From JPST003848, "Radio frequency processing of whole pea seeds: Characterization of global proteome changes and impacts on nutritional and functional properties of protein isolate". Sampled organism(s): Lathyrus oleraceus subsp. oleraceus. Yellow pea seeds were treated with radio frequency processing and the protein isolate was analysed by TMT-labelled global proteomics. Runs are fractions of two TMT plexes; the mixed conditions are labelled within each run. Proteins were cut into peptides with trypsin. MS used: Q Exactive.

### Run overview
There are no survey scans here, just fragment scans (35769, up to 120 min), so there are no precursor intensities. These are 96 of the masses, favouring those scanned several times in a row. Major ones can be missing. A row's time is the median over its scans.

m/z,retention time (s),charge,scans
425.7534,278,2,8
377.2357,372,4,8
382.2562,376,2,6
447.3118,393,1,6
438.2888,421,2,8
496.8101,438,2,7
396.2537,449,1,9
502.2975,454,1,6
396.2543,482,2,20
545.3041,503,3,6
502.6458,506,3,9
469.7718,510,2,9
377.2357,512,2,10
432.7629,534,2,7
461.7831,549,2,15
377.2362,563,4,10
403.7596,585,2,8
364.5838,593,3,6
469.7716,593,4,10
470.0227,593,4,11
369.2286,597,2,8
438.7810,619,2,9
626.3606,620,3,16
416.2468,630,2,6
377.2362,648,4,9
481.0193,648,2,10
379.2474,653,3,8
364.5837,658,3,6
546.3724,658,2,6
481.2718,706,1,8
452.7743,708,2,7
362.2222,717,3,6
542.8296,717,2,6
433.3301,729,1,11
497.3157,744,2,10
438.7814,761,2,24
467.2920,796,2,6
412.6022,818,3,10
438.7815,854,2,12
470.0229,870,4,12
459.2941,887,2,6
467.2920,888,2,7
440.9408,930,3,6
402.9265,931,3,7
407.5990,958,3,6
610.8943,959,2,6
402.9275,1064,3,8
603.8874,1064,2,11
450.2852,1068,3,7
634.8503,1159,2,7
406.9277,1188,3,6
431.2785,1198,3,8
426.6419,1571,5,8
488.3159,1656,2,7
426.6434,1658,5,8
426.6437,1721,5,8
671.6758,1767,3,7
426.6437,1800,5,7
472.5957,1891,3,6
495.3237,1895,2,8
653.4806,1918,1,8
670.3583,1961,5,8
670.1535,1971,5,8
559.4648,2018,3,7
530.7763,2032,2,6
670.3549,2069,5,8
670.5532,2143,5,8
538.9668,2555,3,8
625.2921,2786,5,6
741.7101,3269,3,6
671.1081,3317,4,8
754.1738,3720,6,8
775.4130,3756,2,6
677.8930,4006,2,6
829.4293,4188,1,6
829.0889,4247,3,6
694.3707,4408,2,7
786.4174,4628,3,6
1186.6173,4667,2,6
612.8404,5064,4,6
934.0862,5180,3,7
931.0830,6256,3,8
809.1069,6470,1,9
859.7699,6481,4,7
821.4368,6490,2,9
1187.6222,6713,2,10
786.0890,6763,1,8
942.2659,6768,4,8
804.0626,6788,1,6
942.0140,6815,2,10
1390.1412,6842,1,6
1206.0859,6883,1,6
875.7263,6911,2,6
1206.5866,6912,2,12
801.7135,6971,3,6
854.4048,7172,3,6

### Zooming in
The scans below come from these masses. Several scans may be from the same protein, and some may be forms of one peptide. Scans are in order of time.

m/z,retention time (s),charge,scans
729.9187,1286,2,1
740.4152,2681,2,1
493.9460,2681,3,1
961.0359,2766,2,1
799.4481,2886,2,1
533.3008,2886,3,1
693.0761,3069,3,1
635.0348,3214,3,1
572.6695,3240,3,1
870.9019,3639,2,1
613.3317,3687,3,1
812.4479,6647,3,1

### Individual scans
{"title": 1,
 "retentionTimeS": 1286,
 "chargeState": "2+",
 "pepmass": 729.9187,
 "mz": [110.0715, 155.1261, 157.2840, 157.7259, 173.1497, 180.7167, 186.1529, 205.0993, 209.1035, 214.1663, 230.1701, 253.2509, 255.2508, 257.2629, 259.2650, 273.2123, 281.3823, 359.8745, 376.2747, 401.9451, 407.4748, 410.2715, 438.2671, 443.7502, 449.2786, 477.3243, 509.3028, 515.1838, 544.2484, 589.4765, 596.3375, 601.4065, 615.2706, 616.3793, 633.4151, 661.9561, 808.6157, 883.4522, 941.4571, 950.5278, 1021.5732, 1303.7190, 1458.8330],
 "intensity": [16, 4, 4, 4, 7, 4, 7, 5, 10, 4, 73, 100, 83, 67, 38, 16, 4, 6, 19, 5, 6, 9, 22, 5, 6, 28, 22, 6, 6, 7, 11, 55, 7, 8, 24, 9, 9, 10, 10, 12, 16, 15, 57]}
Annotated peaks:
376.2747 y1
477.3243 y2
633.4151 y4
950.5278 y7
1021.5732 y8
438.2671 b2
509.3028 b3
596.3375 b4
883.4522 b7
273.2123 a1
410.2715 a2
1458.8330 prec
110.0715 immonium H
230.1701 cleaved tag
Top candidate: (tmt)-AHASTEGVTK(tmt) (confidence 99%)

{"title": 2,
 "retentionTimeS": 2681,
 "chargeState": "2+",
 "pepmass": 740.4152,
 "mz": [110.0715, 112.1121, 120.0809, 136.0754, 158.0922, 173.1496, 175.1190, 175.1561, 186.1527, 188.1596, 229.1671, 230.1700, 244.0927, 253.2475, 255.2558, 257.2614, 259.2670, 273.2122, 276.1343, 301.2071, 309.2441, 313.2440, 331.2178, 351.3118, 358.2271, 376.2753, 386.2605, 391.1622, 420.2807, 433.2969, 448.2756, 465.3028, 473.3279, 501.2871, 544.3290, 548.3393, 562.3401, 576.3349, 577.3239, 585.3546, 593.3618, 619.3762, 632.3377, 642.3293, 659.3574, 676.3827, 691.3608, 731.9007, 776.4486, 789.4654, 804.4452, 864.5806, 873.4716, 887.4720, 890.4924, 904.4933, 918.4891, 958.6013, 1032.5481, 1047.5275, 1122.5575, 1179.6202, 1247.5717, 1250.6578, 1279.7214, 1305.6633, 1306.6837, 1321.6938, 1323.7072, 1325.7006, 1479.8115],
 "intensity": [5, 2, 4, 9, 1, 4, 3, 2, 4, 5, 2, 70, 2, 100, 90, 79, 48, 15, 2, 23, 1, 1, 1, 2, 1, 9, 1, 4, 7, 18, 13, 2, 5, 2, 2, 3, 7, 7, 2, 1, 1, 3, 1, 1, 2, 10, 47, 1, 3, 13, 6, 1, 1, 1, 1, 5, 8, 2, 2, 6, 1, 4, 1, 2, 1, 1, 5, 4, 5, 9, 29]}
Annotated peaks:
376.2753 y1
433.2969 y2
562.3401 y3
676.3827 y4
789.4654 y5
904.4933 y6
1032.5481 y7
1179.6202 y8
301.2071 b1
448.2756 b2
576.3349 b3
691.3608 b4
804.4452 b5
918.4891 b6
1047.5275 b7
544.3290 y3-H2O
659.3574 y4-NH3
887.4720 y6-NH3
273.2122 a1
420.2807 a2
548.3393 a3
776.4486 a5
890.4924 a6
731.9007 prec-NH3²⁺
1479.8115 prec
391.1622 internal FQD
120.0809 immonium F
230.1700 cleaved tag
Top candidate: (tmt)-AFQDLNEGK(tmt) (confidence 99%)

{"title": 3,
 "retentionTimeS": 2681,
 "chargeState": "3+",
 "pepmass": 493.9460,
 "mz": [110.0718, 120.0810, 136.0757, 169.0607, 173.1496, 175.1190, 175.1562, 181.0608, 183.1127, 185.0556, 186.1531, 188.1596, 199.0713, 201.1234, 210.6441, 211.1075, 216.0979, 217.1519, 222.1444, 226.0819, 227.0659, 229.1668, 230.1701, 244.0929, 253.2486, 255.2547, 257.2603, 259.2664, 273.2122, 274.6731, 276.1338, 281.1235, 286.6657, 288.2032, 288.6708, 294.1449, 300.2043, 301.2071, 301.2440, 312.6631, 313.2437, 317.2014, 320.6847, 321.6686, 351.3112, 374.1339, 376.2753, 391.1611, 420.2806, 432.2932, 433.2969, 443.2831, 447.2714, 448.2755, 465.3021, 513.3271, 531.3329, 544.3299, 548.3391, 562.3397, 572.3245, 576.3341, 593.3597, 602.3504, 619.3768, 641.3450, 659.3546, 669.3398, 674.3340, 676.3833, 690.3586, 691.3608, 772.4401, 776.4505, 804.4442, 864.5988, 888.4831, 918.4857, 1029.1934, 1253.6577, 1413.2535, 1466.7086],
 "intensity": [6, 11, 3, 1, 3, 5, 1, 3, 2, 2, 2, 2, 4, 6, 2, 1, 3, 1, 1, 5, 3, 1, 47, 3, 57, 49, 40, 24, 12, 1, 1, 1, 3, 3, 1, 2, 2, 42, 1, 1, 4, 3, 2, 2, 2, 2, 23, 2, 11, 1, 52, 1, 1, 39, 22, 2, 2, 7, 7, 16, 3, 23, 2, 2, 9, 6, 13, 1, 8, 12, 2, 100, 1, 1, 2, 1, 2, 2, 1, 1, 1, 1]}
The same neutral mass as scan 2, at another charge and at about the same time. Shared peaks include that scan's b3, b4, b5, b6, y1, y2, y3 and y4.
Annotated peaks:
376.2753 y1
433.2969 y2
217.1519 y2²⁺
562.3397 y3
676.3833 y4
301.2071 b1
448.2755 b2
576.3341 b3
691.3608 b4
804.4442 b5
918.4857 b6
544.3299 y3-H2O
659.3546 y4-NH3
772.4401 y5-NH3
674.3340 b4-NH3
273.2122 a1
420.2806 a2
548.3391 a3
776.4505 a5
216.0979 internal QD-CO
244.0929 internal QD
276.1338 internal FQ
391.1611 internal FQD
120.0810 immonium F
230.1701 cleaved tag
Top candidate: (tmt)-AFQDLNEGK(tmt) (confidence 99%)

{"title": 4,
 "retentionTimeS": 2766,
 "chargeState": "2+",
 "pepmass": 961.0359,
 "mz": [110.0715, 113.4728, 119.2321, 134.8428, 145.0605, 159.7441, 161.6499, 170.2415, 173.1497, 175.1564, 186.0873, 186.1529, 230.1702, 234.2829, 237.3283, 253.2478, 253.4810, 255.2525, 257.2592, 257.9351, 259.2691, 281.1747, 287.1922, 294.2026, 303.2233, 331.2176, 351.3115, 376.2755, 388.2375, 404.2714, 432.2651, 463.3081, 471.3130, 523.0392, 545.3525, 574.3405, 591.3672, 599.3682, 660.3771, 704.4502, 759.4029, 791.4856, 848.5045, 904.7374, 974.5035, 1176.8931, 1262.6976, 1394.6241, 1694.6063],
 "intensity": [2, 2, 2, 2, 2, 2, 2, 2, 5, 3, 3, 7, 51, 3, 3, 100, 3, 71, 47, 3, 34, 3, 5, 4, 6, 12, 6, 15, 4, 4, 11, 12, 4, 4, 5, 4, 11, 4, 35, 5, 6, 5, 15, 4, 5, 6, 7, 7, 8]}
Annotated peaks:
376.2755 y1
463.3081 y2
591.3672 y3
704.4502 y4
791.4856 y5
848.5045 y6
331.2176 b1
432.2651 b2
545.3525 b3
660.3771 b4
974.5035 b7
574.3405 y3-NH3
303.2233 a1
404.2714 a2
230.1702 cleaved tag
Top candidate: (tmt)-TTIDGQEVGSIQSK(tmt) (confidence 99%)

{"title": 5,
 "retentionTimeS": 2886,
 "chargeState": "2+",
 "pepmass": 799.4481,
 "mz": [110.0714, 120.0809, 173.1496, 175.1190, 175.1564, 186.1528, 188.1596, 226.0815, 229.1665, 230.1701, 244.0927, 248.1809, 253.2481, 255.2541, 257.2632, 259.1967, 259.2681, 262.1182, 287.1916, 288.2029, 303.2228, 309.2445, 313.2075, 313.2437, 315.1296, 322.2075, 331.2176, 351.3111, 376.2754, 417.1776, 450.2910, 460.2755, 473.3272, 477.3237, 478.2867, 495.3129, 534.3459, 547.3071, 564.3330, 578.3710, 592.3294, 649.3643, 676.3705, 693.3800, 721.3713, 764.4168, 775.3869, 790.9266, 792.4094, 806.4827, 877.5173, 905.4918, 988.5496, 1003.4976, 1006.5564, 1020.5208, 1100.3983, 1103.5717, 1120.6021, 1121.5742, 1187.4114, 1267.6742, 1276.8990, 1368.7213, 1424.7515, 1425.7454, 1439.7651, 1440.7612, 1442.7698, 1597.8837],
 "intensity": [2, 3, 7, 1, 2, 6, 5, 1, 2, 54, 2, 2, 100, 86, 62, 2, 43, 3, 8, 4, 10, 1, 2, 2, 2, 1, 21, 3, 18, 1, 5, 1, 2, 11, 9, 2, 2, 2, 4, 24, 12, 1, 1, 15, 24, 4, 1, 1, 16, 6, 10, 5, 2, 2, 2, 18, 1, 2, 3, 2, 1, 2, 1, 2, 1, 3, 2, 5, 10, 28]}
Annotated peaks:
376.2754 y1
477.3237 y2
578.3710 y3
806.4827 y5
877.5173 y6
1006.5564 y7
1120.6021 y8
1267.6742 y9
331.2176 b1
478.2867 b2
592.3294 b3
721.3713 b4
792.4094 b5
905.4918 b6
1020.5208 b7
1121.5742 b8
676.3705 y4-NH3
988.5496 y7-H2O
460.2755 b2-H2O
775.3869 b5-NH3
1003.4976 b7-NH3
303.2228 a1
450.2910 a2
564.3330 a3
693.3800 a4
764.4168 a5
790.9266 prec-NH3²⁺
1597.8837 prec
315.1296 internal NEA
120.0809 immonium F
230.1701 cleaved tag
Top candidate: (tmt)-TFNEALDTTK(tmt) (confidence 99%)

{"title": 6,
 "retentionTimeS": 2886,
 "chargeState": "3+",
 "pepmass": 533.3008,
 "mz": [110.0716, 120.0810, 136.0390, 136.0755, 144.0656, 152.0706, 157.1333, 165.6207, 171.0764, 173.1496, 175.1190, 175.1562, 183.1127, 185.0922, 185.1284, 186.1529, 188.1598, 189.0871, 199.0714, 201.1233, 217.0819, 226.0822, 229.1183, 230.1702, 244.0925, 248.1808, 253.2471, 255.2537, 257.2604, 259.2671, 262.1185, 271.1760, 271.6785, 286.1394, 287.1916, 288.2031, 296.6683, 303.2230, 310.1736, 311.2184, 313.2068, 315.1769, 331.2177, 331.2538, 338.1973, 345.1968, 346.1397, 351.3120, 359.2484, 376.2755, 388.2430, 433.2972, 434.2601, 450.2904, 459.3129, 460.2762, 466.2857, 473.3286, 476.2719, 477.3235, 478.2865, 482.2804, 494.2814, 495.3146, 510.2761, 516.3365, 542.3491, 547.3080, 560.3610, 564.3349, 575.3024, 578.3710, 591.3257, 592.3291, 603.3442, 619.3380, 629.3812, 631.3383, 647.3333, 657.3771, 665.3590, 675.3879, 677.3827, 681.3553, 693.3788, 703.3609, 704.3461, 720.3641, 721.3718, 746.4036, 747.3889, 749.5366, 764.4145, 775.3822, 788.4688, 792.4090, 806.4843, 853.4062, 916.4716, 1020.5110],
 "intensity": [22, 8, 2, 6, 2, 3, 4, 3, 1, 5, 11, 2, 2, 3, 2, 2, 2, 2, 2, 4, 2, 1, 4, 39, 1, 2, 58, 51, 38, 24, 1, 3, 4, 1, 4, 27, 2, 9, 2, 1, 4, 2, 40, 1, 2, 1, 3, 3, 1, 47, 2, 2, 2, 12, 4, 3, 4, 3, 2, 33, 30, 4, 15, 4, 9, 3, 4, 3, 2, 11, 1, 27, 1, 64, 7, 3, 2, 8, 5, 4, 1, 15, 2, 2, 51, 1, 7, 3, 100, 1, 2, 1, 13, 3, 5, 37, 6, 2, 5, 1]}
The same neutral mass as scan 5, in a different charge state and at about the same time. Recurring here: scan 5's b3, b4, b5, b7, y1, y2, y3 and y5.
Annotated peaks:
376.2755 y1
477.3235 y2
578.3710 y3
806.4843 y5
331.2177 b1
478.2865 b2
592.3291 b3
721.3718 b4
792.4090 b5
1020.5110 b7
359.2484 y1-NH3
459.3129 y2-H2O
560.3610 y3-H2O
675.3879 y4-H2O
338.1973 y4-H2O²⁺
788.4688 y5-H2O
460.2762 b2-H2O
575.3024 b3-NH3
703.3609 b4-H2O
704.3461 b4-NH3
775.3822 b5-NH3
303.2230 a1
450.2904 a2
564.3349 a3
693.3788 a4
764.4145 a5
157.1333 internal AL-CO
185.1284 internal AL
189.0871 internal DT-CO
199.0714 internal DT-H2O
201.1233 internal LD-CO
217.0819 internal DT
226.0822 internal NE-H2O
229.1183 internal LD
244.0925 internal NE
262.1185 internal FN
120.0810 immonium F
230.1702 cleaved tag
Top candidate: (tmt)-TFNEALDTTK(tmt) (confidence 99%)

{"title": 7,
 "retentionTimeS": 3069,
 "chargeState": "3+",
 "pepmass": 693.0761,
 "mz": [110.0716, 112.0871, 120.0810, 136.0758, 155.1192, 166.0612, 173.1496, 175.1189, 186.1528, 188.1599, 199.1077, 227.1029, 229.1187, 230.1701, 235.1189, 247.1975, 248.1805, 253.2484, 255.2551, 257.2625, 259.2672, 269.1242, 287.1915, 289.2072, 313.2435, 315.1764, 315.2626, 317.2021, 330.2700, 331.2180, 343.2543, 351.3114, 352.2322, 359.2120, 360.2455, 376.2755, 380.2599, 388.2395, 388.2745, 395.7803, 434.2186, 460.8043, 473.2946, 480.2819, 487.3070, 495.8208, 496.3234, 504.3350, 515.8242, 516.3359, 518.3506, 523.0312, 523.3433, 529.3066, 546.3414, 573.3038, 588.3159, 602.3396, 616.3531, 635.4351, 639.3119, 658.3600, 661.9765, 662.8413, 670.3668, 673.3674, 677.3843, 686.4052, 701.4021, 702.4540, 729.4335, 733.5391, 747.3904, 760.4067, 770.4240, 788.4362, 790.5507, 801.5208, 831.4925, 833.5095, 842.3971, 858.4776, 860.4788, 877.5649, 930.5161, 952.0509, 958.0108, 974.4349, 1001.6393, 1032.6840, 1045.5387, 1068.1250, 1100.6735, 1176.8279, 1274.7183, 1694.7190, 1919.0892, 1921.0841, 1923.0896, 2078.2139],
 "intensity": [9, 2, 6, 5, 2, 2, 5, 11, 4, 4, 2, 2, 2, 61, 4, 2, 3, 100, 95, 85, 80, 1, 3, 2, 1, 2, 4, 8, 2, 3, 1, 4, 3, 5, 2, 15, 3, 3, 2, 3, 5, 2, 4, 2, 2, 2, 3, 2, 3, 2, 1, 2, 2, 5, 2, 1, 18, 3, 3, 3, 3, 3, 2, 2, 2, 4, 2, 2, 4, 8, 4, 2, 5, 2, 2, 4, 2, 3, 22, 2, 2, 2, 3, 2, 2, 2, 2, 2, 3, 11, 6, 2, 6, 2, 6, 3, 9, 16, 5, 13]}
Annotated peaks:
376.2755 y1
733.5391 y2
790.5507 y3
395.7803 y3²⁺
1032.6840 y5
831.4925 y12²⁺
317.2021 b1
473.2946 b3
588.3159 b4
701.4021 b5
788.4362 b6
930.5161 b8
1045.5387 b9
770.4240 b6-H2O
289.2072 a1
388.2745 a2
230.1701 cleaved tag
Top candidate: (tmt)-SVGDLSAADLEGK(tmt)K(tmt) (confidence 90%)

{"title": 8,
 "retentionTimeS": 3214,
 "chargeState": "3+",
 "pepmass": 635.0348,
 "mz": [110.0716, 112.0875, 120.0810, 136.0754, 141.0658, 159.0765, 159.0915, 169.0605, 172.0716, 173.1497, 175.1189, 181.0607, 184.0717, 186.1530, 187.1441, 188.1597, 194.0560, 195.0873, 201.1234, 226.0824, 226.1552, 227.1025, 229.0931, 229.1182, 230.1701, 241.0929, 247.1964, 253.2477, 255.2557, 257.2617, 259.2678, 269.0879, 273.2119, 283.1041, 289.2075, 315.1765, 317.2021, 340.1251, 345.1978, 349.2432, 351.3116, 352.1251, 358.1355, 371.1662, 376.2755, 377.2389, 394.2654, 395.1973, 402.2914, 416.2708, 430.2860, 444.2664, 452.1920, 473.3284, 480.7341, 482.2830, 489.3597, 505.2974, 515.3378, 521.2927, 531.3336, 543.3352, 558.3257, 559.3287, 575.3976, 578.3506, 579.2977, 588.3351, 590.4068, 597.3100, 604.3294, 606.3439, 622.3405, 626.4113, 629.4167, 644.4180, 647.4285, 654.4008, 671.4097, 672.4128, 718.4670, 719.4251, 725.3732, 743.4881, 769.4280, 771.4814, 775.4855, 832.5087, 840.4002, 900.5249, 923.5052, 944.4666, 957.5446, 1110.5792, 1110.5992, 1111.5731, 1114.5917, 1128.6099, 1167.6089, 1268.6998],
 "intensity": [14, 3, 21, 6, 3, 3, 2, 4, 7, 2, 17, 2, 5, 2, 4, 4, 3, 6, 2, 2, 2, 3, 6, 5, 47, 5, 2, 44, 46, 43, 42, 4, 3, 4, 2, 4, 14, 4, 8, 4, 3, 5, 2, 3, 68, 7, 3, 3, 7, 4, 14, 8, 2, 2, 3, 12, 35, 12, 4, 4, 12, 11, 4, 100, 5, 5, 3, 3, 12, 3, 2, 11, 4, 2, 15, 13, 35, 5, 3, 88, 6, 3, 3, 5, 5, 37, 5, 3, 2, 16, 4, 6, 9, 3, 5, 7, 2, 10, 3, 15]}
Annotated peaks:
376.2755 y1
489.3597 y2
590.4068 y3
647.4285 y4
718.4670 y5
775.4855 y6
832.5087 y7
317.2021 b1
430.2860 b2
559.3287 b3
672.4128 b4
771.4814 b5
900.5249 b6
957.5446 b7
1128.6099 b9
629.4167 y4-H2O
654.4008 b4-H2O
1110.5992 b9-H2O
1111.5731 b9-NH3
289.2075 a1
402.2914 a2
531.3336 a3
644.4180 a4
743.4881 a5
141.0658 internal GT-H2O
159.0765 internal GT
172.0716 internal GN
201.1234 internal VE-CO
229.0931 internal GNG
229.1182 internal VE
358.1355 internal EGNG
230.1701 cleaved tag
Top candidate: (tmt)-SIEIVEGNGGAGTIK(tmt) (confidence 99%)

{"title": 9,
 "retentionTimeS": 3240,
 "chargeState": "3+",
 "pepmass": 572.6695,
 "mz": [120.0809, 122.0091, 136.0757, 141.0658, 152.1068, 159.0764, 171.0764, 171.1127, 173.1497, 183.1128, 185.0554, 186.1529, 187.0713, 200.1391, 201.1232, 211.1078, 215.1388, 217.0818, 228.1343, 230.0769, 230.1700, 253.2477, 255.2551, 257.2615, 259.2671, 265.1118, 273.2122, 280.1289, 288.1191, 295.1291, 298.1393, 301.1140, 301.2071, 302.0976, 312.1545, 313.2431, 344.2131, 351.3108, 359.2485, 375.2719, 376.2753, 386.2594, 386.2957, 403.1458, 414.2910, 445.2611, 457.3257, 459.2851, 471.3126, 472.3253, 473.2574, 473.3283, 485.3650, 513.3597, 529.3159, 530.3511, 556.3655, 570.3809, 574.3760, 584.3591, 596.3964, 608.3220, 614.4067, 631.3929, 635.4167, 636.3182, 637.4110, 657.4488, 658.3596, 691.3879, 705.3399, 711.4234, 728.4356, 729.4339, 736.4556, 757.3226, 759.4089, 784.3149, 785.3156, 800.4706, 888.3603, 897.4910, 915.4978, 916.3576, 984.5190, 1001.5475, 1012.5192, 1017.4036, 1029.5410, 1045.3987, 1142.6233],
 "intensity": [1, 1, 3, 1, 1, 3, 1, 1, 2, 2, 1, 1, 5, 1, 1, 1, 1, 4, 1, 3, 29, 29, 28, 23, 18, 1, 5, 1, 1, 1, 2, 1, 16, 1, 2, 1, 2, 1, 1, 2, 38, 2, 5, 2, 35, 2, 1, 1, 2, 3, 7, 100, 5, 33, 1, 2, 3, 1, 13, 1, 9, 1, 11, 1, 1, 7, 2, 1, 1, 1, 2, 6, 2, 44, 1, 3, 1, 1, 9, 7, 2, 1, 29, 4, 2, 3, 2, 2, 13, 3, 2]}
Annotated peaks:
376.2753 y1
473.3283 y2
574.3760 y3
301.2071 b1
414.2910 b2
513.3597 b3
614.4067 b4
729.4339 b5
800.4706 b6
915.4978 b7
1029.5410 b8
1142.6233 b9
359.2485 y1-NH3
556.3655 y3-H2O
596.3964 b4-H2O
711.4234 b5-H2O
897.4910 b7-H2O
1012.5192 b8-NH3
273.2122 a1
386.2957 a2
485.3650 a3
1001.5475 a8
159.0764 internal DA-CO
183.1128 internal VT-H2O
187.0713 internal DA
200.1391 internal NL-CO
201.1232 internal VT
215.1388 internal LT
217.0818 internal TD
228.1343 internal NL
230.0769 internal DN
288.1191 internal TDA
301.1140 internal ADN
302.0976 internal DAD
403.1458 internal TDAD
230.1700 cleaved tag
Top candidate: (tmt)-ALVTDADNLTPK(tmt) (confidence 99%)

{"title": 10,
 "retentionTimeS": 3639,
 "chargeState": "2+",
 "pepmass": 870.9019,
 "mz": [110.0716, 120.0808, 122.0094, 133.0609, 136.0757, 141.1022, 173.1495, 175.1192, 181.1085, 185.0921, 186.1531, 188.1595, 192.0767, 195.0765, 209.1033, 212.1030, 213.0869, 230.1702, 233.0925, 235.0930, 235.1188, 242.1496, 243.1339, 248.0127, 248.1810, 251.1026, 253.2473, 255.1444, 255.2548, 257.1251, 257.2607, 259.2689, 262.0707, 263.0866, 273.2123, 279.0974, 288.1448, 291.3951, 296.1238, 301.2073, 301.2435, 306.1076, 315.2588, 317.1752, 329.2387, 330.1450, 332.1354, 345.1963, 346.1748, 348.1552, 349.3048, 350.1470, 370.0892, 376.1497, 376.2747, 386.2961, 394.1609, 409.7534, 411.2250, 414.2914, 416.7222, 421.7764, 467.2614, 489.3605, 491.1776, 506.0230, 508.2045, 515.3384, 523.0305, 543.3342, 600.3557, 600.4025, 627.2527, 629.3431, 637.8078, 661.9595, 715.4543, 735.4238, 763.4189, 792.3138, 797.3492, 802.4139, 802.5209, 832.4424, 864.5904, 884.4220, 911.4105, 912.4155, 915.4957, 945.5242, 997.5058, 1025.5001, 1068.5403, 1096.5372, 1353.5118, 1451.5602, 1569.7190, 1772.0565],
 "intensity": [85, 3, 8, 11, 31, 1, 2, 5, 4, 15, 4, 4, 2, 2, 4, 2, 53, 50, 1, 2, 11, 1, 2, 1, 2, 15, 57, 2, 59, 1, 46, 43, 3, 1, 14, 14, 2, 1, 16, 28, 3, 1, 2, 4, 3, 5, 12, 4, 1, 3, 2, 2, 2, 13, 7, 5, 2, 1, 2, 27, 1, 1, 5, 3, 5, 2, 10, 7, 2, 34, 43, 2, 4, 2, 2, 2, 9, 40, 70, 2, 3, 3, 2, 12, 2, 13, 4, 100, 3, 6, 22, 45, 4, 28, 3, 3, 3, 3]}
Annotated peaks:
133.0609 y1
296.1238 y2
508.2045 y4
301.2073 b1
414.2914 b2
543.3342 b3
600.3557 b4
763.4189 b5
912.4155 b6
1025.5001 b7
1096.5372 b8
279.0974 y2-NH3
491.1776 y4-NH3
627.2527 y5-H2O
273.2123 a1
386.2961 a2
515.3384 a3
735.4238 a5
884.4220 a6
997.5058 a7
1068.5403 a8
181.1085 internal AH-CO
185.0921 internal PD-CO
209.1033 internal AH
213.0869 internal PD
235.0930 internal C[+45.9877]L-CO
235.1188 internal HP
243.1339 internal LE
263.0866 internal C[+45.9877]L
350.1470 internal HPD
370.0892 internal GYC[+45.9877]
376.1497 internal PDY
110.0716 immonium H
136.0757 immonium Y
230.1702 cleaved tag
Top candidate: [+229.1629]-ALEGYC[+45.9877]LAHPDYN (confidence 90%)

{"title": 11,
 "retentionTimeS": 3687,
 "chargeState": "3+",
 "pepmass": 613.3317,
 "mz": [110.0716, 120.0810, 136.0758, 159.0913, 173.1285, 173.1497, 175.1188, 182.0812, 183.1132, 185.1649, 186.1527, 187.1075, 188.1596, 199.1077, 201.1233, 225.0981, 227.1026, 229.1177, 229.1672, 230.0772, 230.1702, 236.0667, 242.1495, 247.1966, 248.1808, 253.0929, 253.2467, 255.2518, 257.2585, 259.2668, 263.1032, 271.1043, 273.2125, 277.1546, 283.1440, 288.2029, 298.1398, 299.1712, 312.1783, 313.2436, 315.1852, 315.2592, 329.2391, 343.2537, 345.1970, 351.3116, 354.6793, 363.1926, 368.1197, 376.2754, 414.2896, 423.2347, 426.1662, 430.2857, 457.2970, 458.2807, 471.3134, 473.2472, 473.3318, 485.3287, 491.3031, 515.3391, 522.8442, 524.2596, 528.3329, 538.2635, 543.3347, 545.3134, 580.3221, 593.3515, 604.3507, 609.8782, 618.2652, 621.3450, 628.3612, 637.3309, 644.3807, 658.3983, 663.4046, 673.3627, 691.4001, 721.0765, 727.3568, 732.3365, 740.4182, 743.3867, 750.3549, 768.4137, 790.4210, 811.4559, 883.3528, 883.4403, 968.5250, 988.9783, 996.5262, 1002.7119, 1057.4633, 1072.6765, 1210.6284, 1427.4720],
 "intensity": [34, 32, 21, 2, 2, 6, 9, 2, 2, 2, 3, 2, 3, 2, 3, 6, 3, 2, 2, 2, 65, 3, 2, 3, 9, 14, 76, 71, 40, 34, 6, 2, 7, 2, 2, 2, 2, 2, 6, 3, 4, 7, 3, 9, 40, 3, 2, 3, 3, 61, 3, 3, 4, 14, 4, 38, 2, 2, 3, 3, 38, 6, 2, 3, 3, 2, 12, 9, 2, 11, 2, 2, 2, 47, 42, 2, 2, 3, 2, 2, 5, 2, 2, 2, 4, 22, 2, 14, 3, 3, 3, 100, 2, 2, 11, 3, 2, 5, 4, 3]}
Annotated peaks:
376.2754 y1
491.3031 y2
628.3612 y3
743.3867 y4
345.1970 b1
458.2807 b2
621.3450 b3
768.4137 b4
883.4403 b5
996.5262 b6
1210.6284 b8
363.1926 y4-H2O²⁺
430.2857 a2
593.3515 a3
740.4182 a4
968.5250 a6
201.1233 internal DL-CO
225.0981 internal DH-CO
229.1177 internal DL
253.0929 internal DH
263.1032 internal FD
277.1546 internal IY
368.1197 internal DHD
426.1662 internal YFD
110.0716 immonium H
120.0810 immonium F
136.0758 immonium Y
230.1702 cleaved tag
Top candidate: (tmt)-DIYFDLVDHDK(tmt) (confidence 99%)

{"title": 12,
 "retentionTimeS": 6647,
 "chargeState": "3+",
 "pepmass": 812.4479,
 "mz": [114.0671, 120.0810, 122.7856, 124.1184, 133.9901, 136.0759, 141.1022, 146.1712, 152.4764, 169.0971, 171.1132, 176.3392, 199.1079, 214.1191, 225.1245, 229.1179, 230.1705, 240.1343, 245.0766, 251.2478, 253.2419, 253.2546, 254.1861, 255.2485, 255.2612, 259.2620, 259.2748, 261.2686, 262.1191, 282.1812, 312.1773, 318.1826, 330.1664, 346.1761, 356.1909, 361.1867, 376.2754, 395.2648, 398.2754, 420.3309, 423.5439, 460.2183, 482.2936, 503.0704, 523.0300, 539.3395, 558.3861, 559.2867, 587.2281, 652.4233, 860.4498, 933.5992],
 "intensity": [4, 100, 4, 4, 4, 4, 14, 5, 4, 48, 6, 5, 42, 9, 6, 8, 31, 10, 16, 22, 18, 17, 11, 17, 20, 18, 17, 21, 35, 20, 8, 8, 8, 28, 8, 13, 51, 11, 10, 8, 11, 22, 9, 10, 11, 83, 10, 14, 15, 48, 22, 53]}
Annotated peaks:
376.2754 y1
539.3395 y2
652.4233 y3
933.5992 y6
199.1079 b2
346.1761 b3
460.2183 b4
559.2867 b5
171.1132 a2
318.1826 a3
141.1022 internal AP-CO
169.0971 internal AP
214.1191 internal NV
229.1179 internal VE
240.1343 internal APA
245.0766 internal ED
262.1191 internal FN
282.1812 internal PAI
361.1867 internal VFN
395.2648 internal PAIL
120.0810 immonium F
136.0759 immonium Y
230.1705 cleaved tag
Top candidate: (ac)-GVFNVEDEITSVVAPAILYK(tmt) (confidence 90%)

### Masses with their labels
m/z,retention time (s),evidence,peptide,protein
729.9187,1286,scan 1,(tmt)-AHASTEGVTK(tmt),Phosphoglycerate kinase (A0A9D5B9J8)
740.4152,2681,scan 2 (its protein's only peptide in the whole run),(tmt)-AFQDLNEGK(tmt),Enoyl reductase (ER) domain-containing protein (A0A9D4ZVF1) (rests on one peptide)
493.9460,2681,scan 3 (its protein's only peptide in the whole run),(tmt)-AFQDLNEGK(tmt),Enoyl reductase (ER) domain-containing protein (A0A9D4ZVF1) (rests on one peptide)
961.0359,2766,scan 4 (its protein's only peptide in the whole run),(tmt)-TTIDGQEVGSIQSK(tmt),Chalcone isomerase domain-containing protein (A0A9D4XV48) (rests on one peptide)
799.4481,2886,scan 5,(tmt)-TFNEALDTTK(tmt),Phosphoglycerate kinase (A0A9D5B9J8)
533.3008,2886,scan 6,(tmt)-TFNEALDTTK(tmt),Phosphoglycerate kinase (A0A9D5B9J8)
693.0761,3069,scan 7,(tmt)-SVGDLSAADLEGK(tmt)K(tmt),Phosphoglycerate kinase (A0A9D5B9J8)
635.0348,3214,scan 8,(tmt)-SIEIVEGNGGAGTIK(tmt),DRR49A (or a close relative)
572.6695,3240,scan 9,(tmt)-ALVTDADNLTPK(tmt),DRR49A
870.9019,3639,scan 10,[+229.1629]-ALEGYC[+45.9877]LAHPDYN,DRR49A
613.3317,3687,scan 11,(tmt)-DIYFDLVDHDK(tmt),ubiquitinyl hydrolase 1 (A0A9D4Y5Y5)
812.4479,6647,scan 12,(ac)-GVFNVEDEITSVVAPAILYK(tmt),DRR49A (or a close relative)

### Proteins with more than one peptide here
- Scans 1, 5, 6 and 7: 3 peptides of Phosphoglycerate kinase (KIW84_010283, A0A9D5B9J8). These scans cover residues 80-93, 230-239 and 381-390 of its 480 residues.
- Scans 8, 9, 10 and 12: 4 peptides of Disease resistance response protein Pi49 (DRR49A, P14710). These scans cover residues 2-33, 40-54 and 146-158 of its 158 residues. 2 of the peptides could also come from a close relative.